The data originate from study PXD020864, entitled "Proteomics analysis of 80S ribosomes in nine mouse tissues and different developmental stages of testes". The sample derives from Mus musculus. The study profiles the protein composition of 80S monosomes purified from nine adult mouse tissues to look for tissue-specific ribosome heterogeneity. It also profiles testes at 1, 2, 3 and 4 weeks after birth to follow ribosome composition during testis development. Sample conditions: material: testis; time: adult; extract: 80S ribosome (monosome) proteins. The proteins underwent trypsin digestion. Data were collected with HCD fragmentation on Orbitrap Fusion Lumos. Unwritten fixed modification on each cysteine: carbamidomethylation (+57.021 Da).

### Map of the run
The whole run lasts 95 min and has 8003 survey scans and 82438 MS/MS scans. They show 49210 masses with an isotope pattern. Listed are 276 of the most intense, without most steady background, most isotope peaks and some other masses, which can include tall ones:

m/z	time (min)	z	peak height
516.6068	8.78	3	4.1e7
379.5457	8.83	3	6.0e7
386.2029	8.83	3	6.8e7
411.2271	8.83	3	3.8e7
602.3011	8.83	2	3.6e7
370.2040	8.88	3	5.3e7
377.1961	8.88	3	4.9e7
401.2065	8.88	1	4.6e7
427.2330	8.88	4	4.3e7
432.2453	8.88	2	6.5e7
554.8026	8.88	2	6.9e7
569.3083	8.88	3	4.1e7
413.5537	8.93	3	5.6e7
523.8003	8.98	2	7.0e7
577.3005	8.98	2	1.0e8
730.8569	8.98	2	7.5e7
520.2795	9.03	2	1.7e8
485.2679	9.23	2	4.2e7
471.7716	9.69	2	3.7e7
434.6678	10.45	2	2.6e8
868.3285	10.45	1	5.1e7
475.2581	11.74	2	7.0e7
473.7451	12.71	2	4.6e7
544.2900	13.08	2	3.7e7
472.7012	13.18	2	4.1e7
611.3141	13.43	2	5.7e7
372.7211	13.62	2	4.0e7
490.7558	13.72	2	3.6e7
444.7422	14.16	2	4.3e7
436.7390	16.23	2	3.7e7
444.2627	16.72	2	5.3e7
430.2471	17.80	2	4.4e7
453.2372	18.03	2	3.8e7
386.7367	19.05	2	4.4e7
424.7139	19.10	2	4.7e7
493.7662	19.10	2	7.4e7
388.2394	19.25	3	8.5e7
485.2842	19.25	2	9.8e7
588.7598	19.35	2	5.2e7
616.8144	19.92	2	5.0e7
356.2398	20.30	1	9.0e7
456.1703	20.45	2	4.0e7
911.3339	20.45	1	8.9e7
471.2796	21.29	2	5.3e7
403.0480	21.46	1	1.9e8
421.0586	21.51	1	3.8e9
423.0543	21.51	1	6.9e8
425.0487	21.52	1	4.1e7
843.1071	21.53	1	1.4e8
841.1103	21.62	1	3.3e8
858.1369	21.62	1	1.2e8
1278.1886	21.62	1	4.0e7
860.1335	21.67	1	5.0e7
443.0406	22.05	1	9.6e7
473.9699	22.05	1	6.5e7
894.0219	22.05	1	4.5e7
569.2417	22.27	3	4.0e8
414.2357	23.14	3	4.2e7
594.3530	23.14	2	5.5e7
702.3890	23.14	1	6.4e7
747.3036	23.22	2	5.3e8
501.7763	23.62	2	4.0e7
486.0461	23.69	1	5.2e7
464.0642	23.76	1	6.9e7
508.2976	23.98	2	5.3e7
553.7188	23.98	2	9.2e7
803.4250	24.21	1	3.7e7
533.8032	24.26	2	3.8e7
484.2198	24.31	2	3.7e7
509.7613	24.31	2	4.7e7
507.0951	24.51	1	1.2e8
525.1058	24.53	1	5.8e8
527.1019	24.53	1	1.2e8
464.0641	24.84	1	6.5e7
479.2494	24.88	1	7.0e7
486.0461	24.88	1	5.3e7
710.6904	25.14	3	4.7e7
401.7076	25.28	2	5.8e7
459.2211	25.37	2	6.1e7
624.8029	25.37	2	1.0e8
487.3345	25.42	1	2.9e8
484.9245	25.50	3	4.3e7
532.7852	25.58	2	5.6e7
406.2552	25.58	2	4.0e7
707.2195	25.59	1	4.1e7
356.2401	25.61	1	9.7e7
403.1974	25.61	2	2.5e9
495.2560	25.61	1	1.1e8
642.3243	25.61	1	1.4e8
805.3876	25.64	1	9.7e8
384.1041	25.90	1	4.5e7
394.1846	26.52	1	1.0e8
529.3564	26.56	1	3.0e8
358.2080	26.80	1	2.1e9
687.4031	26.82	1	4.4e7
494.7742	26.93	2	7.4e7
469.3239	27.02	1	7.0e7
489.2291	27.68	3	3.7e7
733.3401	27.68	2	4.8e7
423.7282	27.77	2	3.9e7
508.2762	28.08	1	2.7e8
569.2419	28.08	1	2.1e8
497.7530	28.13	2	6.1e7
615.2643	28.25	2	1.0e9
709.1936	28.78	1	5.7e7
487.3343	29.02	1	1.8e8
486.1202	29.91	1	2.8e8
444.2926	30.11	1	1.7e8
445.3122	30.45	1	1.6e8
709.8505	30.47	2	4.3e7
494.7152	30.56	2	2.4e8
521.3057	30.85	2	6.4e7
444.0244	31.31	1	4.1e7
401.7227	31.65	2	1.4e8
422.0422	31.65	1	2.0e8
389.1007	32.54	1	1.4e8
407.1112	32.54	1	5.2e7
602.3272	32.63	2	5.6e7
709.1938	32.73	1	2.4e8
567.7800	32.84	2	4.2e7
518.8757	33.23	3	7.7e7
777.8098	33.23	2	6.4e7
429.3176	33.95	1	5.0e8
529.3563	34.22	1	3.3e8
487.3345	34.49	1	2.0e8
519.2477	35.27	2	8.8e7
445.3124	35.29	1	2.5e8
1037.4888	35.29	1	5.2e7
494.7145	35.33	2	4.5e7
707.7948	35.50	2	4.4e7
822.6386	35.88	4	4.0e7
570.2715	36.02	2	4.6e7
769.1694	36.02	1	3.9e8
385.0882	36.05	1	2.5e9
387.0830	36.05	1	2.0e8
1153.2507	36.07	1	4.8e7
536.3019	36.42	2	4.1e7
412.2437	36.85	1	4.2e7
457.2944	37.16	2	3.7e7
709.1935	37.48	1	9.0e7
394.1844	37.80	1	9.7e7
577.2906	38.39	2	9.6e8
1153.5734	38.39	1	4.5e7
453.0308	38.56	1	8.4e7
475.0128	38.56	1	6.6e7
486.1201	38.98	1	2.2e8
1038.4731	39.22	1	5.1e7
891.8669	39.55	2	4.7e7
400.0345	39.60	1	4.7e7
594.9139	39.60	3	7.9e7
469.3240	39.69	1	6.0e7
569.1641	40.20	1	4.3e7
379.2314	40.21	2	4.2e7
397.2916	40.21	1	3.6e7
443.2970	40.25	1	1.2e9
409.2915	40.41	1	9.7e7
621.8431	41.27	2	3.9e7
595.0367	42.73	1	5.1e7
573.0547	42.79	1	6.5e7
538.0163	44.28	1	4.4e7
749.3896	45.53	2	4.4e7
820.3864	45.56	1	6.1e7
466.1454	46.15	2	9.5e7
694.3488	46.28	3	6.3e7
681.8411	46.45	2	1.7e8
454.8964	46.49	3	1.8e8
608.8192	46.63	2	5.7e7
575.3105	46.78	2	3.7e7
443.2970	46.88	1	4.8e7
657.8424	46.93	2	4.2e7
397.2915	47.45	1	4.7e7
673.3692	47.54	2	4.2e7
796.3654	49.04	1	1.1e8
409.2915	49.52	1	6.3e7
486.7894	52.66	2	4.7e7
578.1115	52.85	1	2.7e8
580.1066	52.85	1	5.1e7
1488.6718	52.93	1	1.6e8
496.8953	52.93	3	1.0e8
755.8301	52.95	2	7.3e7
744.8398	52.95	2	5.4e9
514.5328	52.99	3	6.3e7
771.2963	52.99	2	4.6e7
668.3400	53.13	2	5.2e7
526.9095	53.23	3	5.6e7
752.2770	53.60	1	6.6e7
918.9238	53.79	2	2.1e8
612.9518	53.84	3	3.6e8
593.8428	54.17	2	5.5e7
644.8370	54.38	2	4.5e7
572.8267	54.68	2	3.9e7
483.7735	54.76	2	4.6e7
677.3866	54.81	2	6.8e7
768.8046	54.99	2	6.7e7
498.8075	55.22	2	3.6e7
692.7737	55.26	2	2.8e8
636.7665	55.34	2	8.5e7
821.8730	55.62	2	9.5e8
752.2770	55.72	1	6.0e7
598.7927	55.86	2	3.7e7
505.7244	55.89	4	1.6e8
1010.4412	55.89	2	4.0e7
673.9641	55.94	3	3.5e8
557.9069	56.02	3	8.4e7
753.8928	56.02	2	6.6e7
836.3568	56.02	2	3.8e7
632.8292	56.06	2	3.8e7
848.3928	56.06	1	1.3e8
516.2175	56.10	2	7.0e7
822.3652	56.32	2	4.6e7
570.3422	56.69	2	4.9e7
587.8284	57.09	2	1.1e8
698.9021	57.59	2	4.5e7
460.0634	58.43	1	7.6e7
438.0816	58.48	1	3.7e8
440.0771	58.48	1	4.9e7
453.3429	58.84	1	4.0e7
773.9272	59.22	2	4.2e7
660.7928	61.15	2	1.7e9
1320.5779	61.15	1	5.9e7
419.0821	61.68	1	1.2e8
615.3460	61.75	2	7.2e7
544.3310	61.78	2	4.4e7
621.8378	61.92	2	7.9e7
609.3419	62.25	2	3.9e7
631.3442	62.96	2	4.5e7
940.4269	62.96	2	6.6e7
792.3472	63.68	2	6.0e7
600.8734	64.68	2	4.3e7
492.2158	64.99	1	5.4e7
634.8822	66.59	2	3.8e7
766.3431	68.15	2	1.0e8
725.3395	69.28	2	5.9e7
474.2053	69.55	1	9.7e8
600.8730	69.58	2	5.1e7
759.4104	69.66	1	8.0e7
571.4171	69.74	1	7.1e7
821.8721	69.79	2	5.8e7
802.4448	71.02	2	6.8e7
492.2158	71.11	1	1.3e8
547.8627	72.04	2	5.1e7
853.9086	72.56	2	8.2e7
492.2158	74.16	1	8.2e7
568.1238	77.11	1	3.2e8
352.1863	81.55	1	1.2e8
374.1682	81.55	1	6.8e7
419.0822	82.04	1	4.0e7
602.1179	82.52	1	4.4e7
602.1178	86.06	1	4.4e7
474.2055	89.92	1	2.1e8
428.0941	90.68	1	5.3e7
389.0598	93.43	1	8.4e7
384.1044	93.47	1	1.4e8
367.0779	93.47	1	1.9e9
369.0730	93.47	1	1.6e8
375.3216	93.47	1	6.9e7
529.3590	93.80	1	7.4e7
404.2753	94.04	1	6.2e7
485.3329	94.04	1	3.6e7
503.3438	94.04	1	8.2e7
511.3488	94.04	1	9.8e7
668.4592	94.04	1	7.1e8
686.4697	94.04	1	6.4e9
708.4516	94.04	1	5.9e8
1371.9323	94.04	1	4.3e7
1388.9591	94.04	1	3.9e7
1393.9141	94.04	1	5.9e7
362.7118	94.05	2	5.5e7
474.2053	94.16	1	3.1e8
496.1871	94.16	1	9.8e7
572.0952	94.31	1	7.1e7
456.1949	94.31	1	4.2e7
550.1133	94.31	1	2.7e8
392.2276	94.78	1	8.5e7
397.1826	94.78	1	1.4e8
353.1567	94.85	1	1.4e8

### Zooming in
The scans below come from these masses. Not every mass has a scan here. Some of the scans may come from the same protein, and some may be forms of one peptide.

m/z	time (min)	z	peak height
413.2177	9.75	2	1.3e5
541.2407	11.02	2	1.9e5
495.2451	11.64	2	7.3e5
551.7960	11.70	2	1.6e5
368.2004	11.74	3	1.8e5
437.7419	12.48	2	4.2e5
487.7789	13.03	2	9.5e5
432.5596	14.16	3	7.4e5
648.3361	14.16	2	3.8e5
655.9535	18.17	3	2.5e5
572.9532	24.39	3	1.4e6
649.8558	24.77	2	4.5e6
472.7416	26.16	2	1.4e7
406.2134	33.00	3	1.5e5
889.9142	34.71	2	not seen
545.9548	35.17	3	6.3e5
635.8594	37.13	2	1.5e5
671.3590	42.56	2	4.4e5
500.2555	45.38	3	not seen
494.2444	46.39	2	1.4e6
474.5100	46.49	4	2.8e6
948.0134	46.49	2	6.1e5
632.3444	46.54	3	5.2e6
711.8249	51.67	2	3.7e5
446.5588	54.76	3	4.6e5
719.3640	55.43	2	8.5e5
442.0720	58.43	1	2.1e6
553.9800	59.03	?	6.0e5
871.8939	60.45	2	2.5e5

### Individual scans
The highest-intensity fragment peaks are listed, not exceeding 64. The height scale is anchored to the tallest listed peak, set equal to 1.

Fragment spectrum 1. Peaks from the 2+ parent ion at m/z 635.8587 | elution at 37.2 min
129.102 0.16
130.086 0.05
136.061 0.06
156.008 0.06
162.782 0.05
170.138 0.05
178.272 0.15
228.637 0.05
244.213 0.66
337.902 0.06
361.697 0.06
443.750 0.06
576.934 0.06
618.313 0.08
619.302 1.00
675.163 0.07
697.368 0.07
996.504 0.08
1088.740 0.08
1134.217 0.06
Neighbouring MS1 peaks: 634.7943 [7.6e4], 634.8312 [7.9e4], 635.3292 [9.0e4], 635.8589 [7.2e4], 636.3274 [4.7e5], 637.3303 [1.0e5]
Fragment assignments: no ion series assigned
Peptide: no peptide assigned

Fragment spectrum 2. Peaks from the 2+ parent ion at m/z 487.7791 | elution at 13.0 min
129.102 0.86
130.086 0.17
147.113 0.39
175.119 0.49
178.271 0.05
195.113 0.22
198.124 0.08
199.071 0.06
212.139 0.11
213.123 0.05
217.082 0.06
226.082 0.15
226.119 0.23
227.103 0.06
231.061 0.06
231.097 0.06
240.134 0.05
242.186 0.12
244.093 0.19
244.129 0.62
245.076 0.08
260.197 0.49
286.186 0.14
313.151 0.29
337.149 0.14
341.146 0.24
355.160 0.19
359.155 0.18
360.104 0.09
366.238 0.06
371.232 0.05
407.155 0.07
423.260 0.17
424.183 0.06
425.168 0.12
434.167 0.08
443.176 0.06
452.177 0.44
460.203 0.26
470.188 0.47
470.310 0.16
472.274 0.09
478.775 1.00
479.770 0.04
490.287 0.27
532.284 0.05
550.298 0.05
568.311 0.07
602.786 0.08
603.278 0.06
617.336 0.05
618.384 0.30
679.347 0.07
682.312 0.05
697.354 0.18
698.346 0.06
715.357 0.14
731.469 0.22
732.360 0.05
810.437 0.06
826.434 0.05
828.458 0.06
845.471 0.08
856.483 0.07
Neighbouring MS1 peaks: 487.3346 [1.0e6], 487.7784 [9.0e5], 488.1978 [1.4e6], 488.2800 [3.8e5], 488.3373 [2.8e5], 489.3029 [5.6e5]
Fragment assignments: 147.113 y1, 260.197 y2, 490.287 y4, 618.384 y5, 731.469 y6, 366.238 y6^2, 423.260 y7^2, 244.093 b2, 715.357 b6, 828.458 b7, 129.102 y1-18, 130.086 y1-17, 242.186 y2-18, 371.232 y3-18, 472.274 y4-18, 226.082 b2-18, 568.311 b5-18, 697.354 b6-18, 698.346 b6-17, 810.437 b7-18, 478.775 precursor-18^2
Peptide: ENLKTELK
Reliability: 0.99

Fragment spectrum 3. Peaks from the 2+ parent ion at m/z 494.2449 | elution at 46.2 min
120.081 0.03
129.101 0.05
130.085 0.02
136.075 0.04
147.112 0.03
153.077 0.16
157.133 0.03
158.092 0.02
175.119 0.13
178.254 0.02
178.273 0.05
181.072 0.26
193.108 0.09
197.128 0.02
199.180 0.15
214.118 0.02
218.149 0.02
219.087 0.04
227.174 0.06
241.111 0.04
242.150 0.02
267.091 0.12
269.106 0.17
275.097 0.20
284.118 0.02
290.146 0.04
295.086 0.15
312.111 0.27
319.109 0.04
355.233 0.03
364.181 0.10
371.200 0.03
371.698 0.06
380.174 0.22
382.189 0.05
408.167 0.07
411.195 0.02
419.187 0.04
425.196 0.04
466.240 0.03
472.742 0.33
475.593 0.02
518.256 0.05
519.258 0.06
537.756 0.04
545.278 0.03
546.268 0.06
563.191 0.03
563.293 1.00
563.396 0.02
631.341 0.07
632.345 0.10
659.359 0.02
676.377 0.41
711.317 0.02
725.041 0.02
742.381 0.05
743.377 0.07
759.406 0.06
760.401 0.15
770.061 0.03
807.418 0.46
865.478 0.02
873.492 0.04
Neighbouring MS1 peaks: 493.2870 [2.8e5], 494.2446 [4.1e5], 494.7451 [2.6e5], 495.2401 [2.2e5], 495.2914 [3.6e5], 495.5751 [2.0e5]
Fragment assignments: 175.119 y1, 466.240 y4, 563.293 y5, 676.377 y6, 807.418 y7, 181.072 b1, 312.111 b2, 425.196 b3, 158.092 y1-17, 545.278 y5-18, 546.268 y5-17, 153.077 a1, 284.118 a2, 120.081 imm(F)
Peptide: (carb)-HMLPSGFR
Reliability: 0.85

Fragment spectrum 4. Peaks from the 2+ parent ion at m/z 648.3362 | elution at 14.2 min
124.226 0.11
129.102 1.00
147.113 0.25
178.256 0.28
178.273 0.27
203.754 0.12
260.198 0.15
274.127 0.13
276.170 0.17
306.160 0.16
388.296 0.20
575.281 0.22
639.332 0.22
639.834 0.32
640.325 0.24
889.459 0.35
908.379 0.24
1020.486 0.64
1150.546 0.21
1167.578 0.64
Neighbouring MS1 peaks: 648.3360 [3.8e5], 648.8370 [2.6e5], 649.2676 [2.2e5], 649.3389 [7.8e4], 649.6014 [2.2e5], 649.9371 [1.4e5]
Fragment assignments: 147.113 y1, 260.198 y2, 388.296 y3, 889.459 y7, 1020.486 y8, 1167.578 y9, 276.170 b2, 908.379 b7, 575.281 b9^2, 129.102 y1-18, 1150.546 y9-17, 639.332 precursor-18^2, 639.834 precursor-17^2
Peptide: KFMEENEKLK
Reliability: 0.99

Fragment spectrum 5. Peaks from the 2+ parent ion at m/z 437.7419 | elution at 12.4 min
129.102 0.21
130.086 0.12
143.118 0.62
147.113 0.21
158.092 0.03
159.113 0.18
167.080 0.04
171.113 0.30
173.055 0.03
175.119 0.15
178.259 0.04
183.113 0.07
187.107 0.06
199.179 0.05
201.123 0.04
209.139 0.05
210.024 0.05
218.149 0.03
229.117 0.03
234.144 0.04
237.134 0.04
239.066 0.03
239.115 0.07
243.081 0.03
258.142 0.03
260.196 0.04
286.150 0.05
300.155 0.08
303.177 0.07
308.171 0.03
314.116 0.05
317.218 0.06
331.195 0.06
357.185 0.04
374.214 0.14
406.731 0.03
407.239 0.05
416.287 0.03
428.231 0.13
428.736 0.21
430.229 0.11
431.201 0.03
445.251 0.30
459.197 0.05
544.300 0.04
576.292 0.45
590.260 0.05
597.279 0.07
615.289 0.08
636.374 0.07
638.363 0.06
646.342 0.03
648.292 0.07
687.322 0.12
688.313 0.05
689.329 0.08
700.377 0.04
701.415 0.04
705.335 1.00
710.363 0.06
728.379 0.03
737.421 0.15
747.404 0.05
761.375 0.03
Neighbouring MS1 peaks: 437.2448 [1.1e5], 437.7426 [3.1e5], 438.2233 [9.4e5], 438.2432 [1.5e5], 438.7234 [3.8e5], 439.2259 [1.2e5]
Fragment assignments: 147.113 y1, 260.196 y2, 317.218 y3, 416.287 y4, 636.374 y6, 737.421 y7, 239.115 b2, 459.197 b4, 615.289 b6, 728.379 b7, 129.102 y1-18, 130.086 y1-17, 597.279 b6-18, 710.363 b7-18, 431.201 a4, 700.377 a7, 428.736 precursor-18^2
Peptide: HTGYVGLK
Reliability: 0.99
Probably co-isolated: AVEMAAQR (2+, m/z 438.22): 171.113 b2, 175.119 y1, 300.155 b3, 303.177 y2, 374.214 y3, 445.251 y4, 576.292 y5, 705.335 y6

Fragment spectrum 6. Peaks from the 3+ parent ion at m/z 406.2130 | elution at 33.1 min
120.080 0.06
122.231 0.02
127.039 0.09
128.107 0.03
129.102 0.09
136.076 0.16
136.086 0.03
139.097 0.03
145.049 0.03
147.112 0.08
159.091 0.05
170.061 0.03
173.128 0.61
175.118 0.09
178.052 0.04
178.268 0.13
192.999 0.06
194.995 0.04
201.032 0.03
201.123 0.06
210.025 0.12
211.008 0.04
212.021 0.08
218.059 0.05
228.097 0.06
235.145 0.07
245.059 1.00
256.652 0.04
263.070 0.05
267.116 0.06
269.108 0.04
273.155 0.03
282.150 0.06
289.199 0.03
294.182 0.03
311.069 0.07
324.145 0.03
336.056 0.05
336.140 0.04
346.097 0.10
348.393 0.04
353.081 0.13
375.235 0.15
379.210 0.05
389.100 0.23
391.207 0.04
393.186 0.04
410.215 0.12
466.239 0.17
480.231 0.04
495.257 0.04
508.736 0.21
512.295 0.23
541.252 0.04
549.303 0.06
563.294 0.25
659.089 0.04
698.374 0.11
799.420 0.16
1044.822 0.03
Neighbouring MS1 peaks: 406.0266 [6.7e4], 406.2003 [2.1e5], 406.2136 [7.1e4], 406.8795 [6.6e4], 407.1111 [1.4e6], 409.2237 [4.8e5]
Against scan 3, the neutral mass is about 229.14 Da heavier. Shared peaks include scan 3's y1, y4 and y5. Shifted by that mass: that scan's b1 to 410.215 (b3 here), b2 to 541.252 (b4 here).
Fragment assignments: 175.118 y1, 379.210 y3, 466.239 y4, 563.294 y5, 282.150 y5^2, 273.155 b2, 410.215 b3, 541.252 b4, 393.186 b3-17, 120.080 imm(F)
Peptide: (carb)-TKHMLPSGFR
Reliability: 0.50
Competing matches: TK(carb)HMLPSGFR (0.35)
These differ only in where the modification sits.

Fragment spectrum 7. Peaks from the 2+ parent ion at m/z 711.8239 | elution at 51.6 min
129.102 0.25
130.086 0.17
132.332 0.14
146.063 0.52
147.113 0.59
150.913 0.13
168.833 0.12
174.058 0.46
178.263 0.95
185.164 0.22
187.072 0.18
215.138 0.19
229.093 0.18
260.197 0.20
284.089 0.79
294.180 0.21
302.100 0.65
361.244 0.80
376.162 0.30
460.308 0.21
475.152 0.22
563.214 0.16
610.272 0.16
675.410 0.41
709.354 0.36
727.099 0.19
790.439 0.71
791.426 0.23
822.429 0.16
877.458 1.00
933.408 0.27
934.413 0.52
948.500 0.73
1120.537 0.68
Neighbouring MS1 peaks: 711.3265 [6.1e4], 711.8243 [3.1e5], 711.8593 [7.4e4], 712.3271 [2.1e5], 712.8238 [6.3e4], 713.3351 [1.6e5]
Fragment assignments: 147.113 y1, 260.197 y2, 361.244 y3, 460.308 y4, 675.410 y6, 790.439 y7, 877.458 y8, 948.500 y9, 1120.537 y11, 174.058 b1, 475.152 b4, 129.102 y1-18, 130.086 y1-17, 146.063 a1, 187.072 int(EG), 215.138 int(TI), 284.089 int(EGD-18), 302.100 int(EGD)
Peptide: (ac)-MEGDASDSQVTIK
Reliability: 0.99

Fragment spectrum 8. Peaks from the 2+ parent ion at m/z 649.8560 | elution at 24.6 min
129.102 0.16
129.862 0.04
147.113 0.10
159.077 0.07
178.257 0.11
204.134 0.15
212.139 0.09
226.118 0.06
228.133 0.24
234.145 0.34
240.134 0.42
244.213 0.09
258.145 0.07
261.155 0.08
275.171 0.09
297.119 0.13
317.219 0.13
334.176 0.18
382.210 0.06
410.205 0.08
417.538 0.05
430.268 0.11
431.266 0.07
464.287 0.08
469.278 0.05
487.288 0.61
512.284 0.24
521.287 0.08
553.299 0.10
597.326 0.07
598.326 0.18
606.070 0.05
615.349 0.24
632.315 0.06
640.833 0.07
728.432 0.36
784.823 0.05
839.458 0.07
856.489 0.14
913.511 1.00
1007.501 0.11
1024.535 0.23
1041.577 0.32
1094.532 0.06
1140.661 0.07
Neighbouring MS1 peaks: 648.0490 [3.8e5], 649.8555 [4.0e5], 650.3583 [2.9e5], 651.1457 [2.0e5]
Fragment assignments: 147.113 y1, 234.145 y2, 430.268 y4, 487.288 y5, 615.349 y6, 728.432 y7, 856.489 y8, 913.511 y9, 1041.577 y10, 521.287 y10^2, 159.077 b2, 258.145 b3, 129.102 y1-18, 469.278 y5-18, 598.326 y6-17, 839.458 y8-17, 1024.535 y10-17, 512.284 y10-18^2, 240.134 b3-18, 228.133 int(VQ), 382.210 int(QGPV)
Peptide: GTVQGQLQGPVSK
Reliability: 0.99

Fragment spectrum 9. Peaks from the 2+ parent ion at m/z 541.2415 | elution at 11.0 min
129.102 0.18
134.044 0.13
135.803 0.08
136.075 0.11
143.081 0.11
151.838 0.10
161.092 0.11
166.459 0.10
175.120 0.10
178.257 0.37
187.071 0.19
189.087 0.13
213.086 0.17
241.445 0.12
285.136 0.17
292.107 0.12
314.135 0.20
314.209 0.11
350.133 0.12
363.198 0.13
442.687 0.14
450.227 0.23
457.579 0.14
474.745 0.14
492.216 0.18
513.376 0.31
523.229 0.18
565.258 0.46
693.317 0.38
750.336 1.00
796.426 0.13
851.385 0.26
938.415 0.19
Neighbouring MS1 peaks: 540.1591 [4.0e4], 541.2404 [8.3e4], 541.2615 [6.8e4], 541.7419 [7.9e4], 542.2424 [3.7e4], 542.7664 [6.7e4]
Fragment assignments: 175.120 y1, 363.198 y3, 450.227 y4, 565.258 y5, 693.317 y6, 750.336 y7, 851.385 y8, 938.415 y9, 213.086 b2-18, 314.135 b3-18, 161.092 int(ST-28), 189.087 int(ST)
Peptide: (ac)-TSTGQDSSTR
Reliability: 0.99

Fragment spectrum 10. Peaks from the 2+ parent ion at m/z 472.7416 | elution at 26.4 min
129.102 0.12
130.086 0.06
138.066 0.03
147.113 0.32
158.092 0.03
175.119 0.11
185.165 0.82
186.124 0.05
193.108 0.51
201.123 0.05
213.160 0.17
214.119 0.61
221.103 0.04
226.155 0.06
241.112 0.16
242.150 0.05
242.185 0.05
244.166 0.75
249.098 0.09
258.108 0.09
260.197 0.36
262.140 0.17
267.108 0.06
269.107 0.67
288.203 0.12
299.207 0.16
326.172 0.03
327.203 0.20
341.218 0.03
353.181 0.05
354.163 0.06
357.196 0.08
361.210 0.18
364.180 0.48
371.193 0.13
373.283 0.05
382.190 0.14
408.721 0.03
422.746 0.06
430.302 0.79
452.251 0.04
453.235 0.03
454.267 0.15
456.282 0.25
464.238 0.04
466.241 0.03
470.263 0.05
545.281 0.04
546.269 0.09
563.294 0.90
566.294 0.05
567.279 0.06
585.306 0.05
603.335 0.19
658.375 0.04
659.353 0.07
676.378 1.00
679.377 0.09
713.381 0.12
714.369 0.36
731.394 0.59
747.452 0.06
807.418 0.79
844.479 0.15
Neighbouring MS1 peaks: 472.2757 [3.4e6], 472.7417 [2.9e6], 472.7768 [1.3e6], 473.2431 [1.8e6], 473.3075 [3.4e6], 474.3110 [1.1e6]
Compared with scan 3, this peptide measures about 43.01 Da lighter. Recurring here: scan 3's y1, y4, y5, y6 and y7. Shifted by that mass: that scan's b2 to 269.107, b3 to 382.190.
Fragment assignments: 175.119 y1, 466.241 y4, 563.294 y5, 676.378 y6, 807.418 y7, 269.107 b2, 382.190 b3, 158.092 y1-17, 545.281 y5-18, 546.269 y5-17, 659.353 y6-17, 364.180 b3-18, 241.112 a2
Peptide: HMLPSGFR
Reliability: 0.99
Probably co-isolated: VIQEIVDK (2+, m/z 472.28): 147.113 y1, 213.160 b2, 262.140 y2, 341.218 b3, 361.210 y3, 470.263 b4, 603.335 y5, 731.394 y6, 844.479 y7

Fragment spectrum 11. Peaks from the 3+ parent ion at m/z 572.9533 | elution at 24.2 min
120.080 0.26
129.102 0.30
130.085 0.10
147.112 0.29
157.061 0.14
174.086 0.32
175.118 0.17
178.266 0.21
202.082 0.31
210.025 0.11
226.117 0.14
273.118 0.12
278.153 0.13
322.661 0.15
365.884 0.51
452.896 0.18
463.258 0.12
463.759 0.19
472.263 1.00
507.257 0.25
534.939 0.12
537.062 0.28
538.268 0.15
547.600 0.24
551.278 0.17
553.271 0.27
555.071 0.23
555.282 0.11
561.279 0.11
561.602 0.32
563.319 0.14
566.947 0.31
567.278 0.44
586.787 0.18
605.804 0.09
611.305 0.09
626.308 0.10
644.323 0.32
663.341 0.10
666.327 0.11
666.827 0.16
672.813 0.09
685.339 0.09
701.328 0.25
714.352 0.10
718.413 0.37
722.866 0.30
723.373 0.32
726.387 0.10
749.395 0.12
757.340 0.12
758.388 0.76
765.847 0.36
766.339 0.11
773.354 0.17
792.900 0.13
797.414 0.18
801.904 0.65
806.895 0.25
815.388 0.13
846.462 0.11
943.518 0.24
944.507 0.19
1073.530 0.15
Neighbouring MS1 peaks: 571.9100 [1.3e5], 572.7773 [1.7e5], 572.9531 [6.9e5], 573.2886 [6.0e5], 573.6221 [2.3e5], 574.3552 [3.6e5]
Fragment assignments: 147.112 y1, 278.153 y2, 507.257 y4, 644.323 y5, 322.661 y5^2, 773.354 y6, 666.327 y11^2, 722.866 y12^2, 758.388 y13^2, 801.904 y14^2, 534.939 y14^3, 202.082 b2, 273.118 b3, 726.387 b7, 797.414 b8, 944.507 b9, 1073.530 b10, 605.804 b11^2, 129.102 y1-18, 130.085 y1-17, 626.308 y5-18, 714.352 y12-17^2, 749.395 y13-18^2, 792.900 y14-18^2, 174.086 a2, 566.947 precursor-18^3, 567.278 precursor-17^3, 120.080 imm(F), 666.827 y11^2+i, 723.373 y12^2+i
Peptide: NSAIRPSAFEHTQMK
Reliability: 0.99

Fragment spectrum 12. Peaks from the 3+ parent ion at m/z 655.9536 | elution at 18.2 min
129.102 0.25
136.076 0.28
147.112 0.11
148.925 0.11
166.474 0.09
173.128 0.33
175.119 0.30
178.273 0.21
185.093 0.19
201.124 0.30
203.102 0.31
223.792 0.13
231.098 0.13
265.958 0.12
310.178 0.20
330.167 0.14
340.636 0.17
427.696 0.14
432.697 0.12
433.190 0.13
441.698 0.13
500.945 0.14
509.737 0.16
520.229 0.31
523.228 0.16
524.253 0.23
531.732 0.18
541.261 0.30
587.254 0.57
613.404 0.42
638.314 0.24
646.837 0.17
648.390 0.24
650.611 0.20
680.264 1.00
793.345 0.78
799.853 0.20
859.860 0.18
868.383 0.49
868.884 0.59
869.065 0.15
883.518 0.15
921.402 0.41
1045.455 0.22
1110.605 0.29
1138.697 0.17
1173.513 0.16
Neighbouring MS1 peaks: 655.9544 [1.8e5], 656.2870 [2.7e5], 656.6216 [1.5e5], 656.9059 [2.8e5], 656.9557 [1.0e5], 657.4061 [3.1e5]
Fragment assignments: 175.119 y1, 520.229 y4, 680.264 y5, 340.636 y5^2, 793.345 y6, 921.402 y7, 799.853 y12^2, 868.383 y13^2, 231.098 b2, 524.253 b4, 441.698 b7^2, 1045.455 b8, 523.228 b8^2, 1173.513 b9, 587.254 b9^2, 859.860 y13-17^2, 432.697 b7-18^2, 433.190 b7-17^2, 203.102 a2, 136.076 imm(Y), 868.884 y13^2+i
Peptide: TEHRPCTYQLCACNR
Reliability: 0.99

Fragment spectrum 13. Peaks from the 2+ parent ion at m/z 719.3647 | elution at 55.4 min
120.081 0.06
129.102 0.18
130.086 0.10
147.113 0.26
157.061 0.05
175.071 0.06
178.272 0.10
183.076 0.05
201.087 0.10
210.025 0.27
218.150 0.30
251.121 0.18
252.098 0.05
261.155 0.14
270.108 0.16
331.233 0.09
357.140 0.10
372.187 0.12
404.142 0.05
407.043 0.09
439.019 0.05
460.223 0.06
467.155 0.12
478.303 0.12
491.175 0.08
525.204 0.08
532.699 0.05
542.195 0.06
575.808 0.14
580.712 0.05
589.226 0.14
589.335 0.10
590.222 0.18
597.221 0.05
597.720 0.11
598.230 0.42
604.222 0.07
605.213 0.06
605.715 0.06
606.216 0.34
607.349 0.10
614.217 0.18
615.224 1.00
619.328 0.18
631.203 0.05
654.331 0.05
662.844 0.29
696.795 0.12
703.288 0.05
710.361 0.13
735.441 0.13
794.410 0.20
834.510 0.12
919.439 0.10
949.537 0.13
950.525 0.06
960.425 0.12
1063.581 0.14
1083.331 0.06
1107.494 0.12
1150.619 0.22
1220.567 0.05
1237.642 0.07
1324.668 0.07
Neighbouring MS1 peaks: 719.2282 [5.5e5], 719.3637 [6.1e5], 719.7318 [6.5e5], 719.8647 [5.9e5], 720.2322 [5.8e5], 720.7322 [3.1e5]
Fragment assignments: 147.113 y1, 218.150 y2, 331.233 y3, 478.303 y4, 607.349 y5, 735.441 y6, 834.510 y7, 949.537 y8, 1063.581 y9, 1150.619 y10, 575.808 y10^2, 1237.642 y11, 619.328 y11^2, 1324.668 y12, 662.844 y12^2, 201.087 b2, 604.222 b6, 703.288 b7, 960.425 b9, 1107.494 b10, 1220.567 b11, 129.102 y1-18, 130.086 y1-17, 589.335 y5-18, 654.331 y12-17^2, 183.076 b2-18, 270.108 b3-18, 357.140 b4-18, 710.361 precursor-18^2, 157.061 int(SS-18), 175.071 int(SS), 404.142 int(SSND), 120.081 imm(F)
Peptide: (ac)-ASSSNDVKEFLAK
Reliability: 0.99

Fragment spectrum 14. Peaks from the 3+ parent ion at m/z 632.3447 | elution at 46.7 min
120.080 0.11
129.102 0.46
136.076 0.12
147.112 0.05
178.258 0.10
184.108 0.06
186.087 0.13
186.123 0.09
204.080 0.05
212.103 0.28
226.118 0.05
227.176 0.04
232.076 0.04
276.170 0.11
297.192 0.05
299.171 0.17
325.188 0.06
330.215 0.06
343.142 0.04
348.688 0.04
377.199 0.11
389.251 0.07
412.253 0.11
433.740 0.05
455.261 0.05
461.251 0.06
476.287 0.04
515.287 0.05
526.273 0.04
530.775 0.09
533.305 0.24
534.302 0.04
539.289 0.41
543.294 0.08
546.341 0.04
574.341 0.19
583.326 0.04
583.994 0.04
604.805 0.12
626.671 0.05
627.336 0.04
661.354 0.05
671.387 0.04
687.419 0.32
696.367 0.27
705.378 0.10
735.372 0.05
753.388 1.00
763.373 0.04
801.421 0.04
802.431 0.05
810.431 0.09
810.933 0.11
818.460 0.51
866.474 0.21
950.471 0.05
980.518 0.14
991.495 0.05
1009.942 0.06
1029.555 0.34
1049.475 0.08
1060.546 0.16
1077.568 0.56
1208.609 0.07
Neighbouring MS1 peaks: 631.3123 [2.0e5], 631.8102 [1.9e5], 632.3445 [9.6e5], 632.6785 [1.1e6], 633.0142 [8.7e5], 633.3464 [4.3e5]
Fragment assignments: 147.112 y1, 389.251 y3, 476.287 y4, 533.305 y5, 696.367 y6, 348.688 y6^2, 753.388 y7, 377.199 y7^2, 866.474 y8, 433.740 y8^2, 980.518 y9, 1077.568 y10, 539.289 y10^2, 1208.609 y11, 604.805 y11^2, 661.354 y12^2, 810.431 y15^2, 583.326 y16^3, 276.170 b2, 461.251 b4, 574.341 b5, 687.419 b6, 818.460 b7, 1029.555 b9, 515.287 b9^2, 129.102 y1-18, 735.372 y7-18, 1060.546 y10-17, 530.775 y10-17^2, 546.341 a5, 626.671 precursor-17^3, 184.108 int(PN-28), 186.087 int(GQ), 186.123 int(KG), 212.103 int(PN), 227.176 int(IL), 299.171 int(GQI), 325.188 int(PNI), 343.142 int(MPN), 412.253 int(GQIL), 120.080 imm(F), 136.076 imm(Y), 810.933 y15^2+i
Peptide: FKGQILMPNIGYGSNKK
Reliability: 0.99

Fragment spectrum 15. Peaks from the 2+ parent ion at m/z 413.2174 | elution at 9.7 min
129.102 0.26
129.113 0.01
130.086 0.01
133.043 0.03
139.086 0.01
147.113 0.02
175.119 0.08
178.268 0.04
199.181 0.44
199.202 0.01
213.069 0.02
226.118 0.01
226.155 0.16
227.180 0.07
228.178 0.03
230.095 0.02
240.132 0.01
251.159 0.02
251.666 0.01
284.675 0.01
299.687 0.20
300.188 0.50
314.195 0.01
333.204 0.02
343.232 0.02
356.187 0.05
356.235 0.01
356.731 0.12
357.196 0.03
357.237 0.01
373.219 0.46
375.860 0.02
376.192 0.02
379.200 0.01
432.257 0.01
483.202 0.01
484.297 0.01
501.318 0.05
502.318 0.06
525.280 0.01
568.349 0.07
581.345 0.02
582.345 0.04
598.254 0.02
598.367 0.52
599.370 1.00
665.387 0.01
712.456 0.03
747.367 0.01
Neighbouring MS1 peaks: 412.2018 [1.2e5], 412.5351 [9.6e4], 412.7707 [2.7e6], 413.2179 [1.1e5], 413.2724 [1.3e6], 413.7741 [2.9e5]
Fragment assignments: 147.113 y1, 343.232 y3, 568.349 y6, 284.675 y6^2, 665.387 y7, 333.204 y7^2, 483.202 b5, 129.102 y1-18, 130.086 y1-17, 133.043 a1, 230.095 a2
Peptide: CPPGAPVK
Reliability: 0.40

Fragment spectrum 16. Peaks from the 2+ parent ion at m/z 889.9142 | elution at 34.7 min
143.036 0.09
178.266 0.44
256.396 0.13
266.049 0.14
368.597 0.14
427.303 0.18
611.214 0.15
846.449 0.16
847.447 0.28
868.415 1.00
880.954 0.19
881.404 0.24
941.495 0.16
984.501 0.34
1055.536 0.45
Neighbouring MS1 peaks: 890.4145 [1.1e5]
Fragment assignments: 847.447 y7, 984.501 y8, 1055.536 y9, 611.214 b5, 881.404 precursor-17^2
Peptide: SYCAEIAHNVSSK(carb)NR
Reliability: 0.35

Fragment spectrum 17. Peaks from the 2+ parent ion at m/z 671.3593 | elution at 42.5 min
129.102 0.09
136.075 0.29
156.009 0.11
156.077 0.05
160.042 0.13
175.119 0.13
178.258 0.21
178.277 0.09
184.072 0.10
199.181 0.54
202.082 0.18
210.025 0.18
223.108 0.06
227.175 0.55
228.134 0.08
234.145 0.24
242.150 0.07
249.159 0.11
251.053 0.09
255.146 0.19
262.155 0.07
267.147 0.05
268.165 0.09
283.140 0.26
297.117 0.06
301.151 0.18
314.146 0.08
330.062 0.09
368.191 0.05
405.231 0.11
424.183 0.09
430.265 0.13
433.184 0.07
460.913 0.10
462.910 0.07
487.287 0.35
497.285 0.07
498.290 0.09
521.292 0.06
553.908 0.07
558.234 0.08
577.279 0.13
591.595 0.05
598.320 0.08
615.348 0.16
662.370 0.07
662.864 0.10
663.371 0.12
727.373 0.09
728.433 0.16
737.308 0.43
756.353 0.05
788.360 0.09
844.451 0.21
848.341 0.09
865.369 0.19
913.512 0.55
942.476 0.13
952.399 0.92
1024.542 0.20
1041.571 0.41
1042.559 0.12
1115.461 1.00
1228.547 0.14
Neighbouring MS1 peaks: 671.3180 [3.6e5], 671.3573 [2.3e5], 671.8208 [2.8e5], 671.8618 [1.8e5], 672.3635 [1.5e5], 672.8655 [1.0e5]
Against scan 8, this peptide measures about 43.01 Da heavier. Recurring here: scan 8's y2, y4, y5, y6, y7, y9, y10 and y10^2. Shifted by that mass: scan 8's b2 to 202.082, b3 to 301.151.
Fragment assignments: 234.145 y2, 430.265 y4, 487.287 y5, 615.348 y6, 728.433 y7, 913.512 y9, 1041.571 y10, 521.292 y10^2, 202.082 b2, 301.151 b3, 727.373 b7, 129.102 y1-18, 598.320 y6-17, 1024.542 y10-17, 184.072 b2-18, 283.140 b3-18, 314.146 int(QGQ)
Peptide: (carb)-GTVQGQLQGPVSK
Reliability: 0.75

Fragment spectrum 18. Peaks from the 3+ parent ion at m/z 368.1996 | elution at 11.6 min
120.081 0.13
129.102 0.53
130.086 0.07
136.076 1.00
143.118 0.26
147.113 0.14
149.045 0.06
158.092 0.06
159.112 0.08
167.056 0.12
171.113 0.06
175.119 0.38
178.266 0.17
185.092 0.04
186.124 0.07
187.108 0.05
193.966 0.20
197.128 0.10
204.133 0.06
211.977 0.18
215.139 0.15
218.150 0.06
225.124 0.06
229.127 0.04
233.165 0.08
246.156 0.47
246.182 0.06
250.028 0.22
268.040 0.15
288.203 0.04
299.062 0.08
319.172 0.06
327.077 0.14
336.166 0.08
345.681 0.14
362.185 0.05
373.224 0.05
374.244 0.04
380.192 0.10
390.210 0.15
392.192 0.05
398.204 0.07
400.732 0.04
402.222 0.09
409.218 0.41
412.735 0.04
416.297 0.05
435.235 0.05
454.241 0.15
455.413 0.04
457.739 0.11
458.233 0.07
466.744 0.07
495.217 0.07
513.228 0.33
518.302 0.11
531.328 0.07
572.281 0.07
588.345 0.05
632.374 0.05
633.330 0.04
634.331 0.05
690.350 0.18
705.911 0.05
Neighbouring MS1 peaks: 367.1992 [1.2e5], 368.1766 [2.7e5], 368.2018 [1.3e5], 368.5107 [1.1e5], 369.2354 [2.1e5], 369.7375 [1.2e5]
Fragment assignments: 175.119 y1, 319.172 y3, 390.210 y4, 518.302 y5, 633.330 y6, 690.350 y7, 345.681 y7^2, 402.222 y8^2, 466.744 y9^2, 171.113 b2, 158.092 y1-17, 457.739 y9-18^2, 458.233 y9-17^2, 143.118 a2
Peptide: AVELGDKASGR
Reliability: 0.99

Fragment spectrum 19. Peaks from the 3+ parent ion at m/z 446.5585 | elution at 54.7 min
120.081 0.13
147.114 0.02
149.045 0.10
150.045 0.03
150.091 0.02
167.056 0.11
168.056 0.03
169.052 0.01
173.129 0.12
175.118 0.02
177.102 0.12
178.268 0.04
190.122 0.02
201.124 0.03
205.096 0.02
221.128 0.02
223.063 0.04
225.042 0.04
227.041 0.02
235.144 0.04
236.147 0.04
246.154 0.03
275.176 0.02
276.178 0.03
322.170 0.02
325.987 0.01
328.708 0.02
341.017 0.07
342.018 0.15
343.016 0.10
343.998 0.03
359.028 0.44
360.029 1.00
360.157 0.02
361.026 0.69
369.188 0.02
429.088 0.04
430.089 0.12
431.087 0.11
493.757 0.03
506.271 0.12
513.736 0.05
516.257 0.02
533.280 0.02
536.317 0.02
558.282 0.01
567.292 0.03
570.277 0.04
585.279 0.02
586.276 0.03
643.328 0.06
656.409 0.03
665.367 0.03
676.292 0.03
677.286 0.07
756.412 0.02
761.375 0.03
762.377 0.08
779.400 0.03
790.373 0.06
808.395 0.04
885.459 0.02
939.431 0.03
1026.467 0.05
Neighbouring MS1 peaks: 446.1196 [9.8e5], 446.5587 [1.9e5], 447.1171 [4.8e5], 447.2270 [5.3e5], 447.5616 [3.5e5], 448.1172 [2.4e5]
Fragment assignments: 175.118 y1, 246.154 y2, 506.271 y4, 643.328 y5, 322.170 y5^2, 756.412 y6, 885.459 y7, 493.757 y8^2, 567.292 y9^2, 205.096 b2, 558.282 y9-18^2, 177.102 a2, 120.081 imm(F)
Peptide: GFFTEIHPYAR
Reliability: 0.90

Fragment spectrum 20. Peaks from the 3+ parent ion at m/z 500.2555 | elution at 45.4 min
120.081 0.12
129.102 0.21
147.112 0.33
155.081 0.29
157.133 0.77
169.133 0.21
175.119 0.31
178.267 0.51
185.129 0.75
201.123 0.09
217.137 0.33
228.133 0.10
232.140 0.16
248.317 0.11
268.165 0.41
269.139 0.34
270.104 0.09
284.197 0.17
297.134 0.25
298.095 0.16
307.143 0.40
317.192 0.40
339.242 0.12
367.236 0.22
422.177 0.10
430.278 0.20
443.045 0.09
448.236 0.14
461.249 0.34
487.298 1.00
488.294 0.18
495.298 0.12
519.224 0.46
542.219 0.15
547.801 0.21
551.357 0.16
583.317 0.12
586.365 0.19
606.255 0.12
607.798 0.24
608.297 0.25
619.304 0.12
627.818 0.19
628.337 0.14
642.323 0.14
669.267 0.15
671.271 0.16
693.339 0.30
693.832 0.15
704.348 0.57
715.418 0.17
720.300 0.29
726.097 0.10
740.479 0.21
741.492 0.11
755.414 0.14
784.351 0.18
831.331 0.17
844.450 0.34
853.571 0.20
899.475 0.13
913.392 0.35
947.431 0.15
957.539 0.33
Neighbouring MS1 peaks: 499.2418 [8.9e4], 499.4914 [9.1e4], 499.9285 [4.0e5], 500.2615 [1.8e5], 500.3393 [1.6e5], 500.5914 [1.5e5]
Fragment assignments: 175.119 y1, 317.192 y3, 430.278 y4, 487.298 y5, 586.365 y6, 715.418 y7, 844.450 y8, 957.539 y9, 547.801 y10^2, 627.818 y11^2, 693.339 y12^2, 542.219 b4, 784.351 b6, 913.392 b7, 619.304 y11-17^2, 217.137 a2
Peptide: IMCHLEEVGLAAR
Reliability: 0.99

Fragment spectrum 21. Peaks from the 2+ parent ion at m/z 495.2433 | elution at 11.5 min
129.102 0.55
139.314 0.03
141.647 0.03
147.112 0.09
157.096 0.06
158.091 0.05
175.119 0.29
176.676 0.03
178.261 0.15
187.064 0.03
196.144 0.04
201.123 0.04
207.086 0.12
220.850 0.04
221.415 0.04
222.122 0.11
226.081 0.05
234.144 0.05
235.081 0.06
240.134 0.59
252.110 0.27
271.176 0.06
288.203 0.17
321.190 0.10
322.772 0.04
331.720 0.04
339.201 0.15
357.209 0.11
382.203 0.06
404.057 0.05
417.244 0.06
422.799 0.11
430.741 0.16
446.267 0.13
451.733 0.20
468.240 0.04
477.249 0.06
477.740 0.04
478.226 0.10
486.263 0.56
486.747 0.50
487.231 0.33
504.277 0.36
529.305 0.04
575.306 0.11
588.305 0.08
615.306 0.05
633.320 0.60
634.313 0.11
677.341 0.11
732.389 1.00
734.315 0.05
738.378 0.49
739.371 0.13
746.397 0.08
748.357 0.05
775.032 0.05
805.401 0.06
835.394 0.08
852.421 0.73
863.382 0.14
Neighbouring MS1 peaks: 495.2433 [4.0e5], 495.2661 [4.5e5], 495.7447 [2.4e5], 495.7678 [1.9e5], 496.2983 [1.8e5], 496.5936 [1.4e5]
Fragment assignments: 175.119 y1, 288.203 y2, 446.267 y4, 738.378 y6, 852.421 y7, 252.110 b2, 158.091 y1-17, 271.176 y2-17, 835.394 y7-17, 235.081 b2-17
Peptide: HNYEGTLR
Reliability: 0.99

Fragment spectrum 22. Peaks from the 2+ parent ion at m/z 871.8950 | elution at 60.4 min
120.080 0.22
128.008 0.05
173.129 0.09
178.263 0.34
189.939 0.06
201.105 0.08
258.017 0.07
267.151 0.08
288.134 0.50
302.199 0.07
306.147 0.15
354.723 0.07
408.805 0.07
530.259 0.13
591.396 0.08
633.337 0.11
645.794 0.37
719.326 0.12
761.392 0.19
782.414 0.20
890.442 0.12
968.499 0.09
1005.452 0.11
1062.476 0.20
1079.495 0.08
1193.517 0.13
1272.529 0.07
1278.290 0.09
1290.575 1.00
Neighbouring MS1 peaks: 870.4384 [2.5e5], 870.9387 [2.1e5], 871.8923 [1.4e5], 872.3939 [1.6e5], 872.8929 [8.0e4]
Fragment assignments: 633.337 y6, 761.392 y8, 890.442 y9, 1005.452 y10, 1062.476 y11, 1193.517 y12, 1290.575 y13, 645.794 y13^2, 719.326 y14^2, 306.147 b3, 288.134 b3-18, 120.080 imm(F)
Peptide: GTFFPMGDEGASSQVGR
Reliability: 0.99

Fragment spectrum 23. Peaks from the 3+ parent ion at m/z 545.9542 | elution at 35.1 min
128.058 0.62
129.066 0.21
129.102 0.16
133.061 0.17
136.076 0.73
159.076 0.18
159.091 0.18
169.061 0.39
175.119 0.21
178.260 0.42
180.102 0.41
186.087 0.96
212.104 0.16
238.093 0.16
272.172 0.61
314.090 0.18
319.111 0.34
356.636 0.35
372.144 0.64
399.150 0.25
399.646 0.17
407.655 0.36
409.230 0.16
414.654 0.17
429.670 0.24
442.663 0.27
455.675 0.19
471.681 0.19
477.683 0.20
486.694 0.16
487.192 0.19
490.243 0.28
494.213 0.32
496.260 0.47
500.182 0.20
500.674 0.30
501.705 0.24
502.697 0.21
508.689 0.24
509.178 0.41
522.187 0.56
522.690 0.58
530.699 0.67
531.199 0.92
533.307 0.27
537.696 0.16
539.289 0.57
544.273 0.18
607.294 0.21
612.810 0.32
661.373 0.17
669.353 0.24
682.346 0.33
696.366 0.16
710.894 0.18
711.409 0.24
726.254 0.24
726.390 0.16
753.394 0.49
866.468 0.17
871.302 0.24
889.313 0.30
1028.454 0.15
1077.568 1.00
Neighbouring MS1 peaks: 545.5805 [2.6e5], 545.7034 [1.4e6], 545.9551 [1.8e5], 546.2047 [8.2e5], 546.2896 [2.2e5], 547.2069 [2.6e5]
Relative to scan 14, the neutral mass is about 259.17 Da lighter. The peaks in common include scan 14's y5, y6, y7, y8, y10 and y10^2.
Fragment assignments: 533.307 y5, 696.366 y6, 753.394 y7, 866.468 y8, 1077.568 y10, 539.289 y10^2, 612.810 y11^2, 669.353 y12^2, 186.087 b2, 129.102 y1-18, 169.061 b2-17, 136.076 imm(Y)
Peptide: GQILM(ox)PNIGYGSNKK
Reliability: 0.99

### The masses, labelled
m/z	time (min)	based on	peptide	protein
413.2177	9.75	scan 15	CPPGAPVK (only a guess)	Retreg2, if the peptide is right
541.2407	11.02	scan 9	(ac)-TSTGQDSSTR	Hdac6
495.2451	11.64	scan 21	HNYEGTLR	Usp7
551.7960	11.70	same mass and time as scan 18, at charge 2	AVELGDKASGR	Usp7
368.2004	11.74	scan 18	AVELGDKASGR	Usp7
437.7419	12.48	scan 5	HTGYVGLK	Usp7
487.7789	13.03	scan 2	ENLKTELK	Bcap29
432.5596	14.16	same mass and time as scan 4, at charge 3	KFMEENEKLK	Bcap29
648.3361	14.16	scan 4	KFMEENEKLK	Bcap29
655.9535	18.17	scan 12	TEHRPCTYQLCACNR	Ment
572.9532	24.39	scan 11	NSAIRPSAFEHTQMK	Bcap29
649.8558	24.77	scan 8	GTVQGQLQGPVSK	Acyp1
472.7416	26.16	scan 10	HMLPSGFR	Rpl32
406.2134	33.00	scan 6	(carb)-TKHMLPSGFR (site uncertain)	Rpl32
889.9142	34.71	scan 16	SYCAEIAHNVSSK(carb)NR (only a guess)	Rpl32, if the peptide is right
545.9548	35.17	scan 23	GQILM(ox)PNIGYGSNKK	Rpl32
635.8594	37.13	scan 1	unknown	-
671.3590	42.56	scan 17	(carb)-GTVQGQLQGPVSK (uncertain)	Acyp1, if the peptide is right
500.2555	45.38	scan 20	IMCHLEEVGLAAR	Hdac6
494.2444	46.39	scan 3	(carb)-HMLPSGFR	Rpl32
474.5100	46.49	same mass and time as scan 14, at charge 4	FKGQILMPNIGYGSNKK	Rpl32
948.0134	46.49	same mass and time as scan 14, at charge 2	FKGQILMPNIGYGSNKK	Rpl32
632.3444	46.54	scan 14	FKGQILMPNIGYGSNKK	Rpl32
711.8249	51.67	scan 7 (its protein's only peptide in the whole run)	(ac)-MEGDASDSQVTIK	Trim36 (rests on one peptide)
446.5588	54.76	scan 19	GFFTEIHPYAR	Prss59
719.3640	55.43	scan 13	(ac)-ASSSNDVKEFLAK	a variant or close relative of Prkaca
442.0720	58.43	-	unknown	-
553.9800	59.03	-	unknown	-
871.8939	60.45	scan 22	GTFFPMGDEGASSQVGR	Hdac6

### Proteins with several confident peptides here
- Scans 2, 4 and 11: 3 peptides of B-cell receptor-associated protein 29 (Bcap29, Q61334). These scans cover residues 82-96, 150-159 and 184-191 of its 240 residues.
- Scans 3, 6, 10, 14 and 23: 4 peptides of Large ribosomal subunit protein eL32 (Rpl32, P62911). These scans cover residues 49-75 of its 135 residues. Scan 16 may belong here too.
- Scans 5, 18 and 21: 3 peptides of Ubiquitin carboxyl-terminal hydrolase 7 (Usp7, Q6A4J8). These scans cover residues 211-218, 856-863 and 929-939 of its 1103 residues.
- Scans 9, 20 and 22: 3 peptides of Protein deacetylase HDAC6 (Hdac6, Q9Z2V5). These scans cover residues 2-11, 509-521 and 676-692 of its 1149 residues.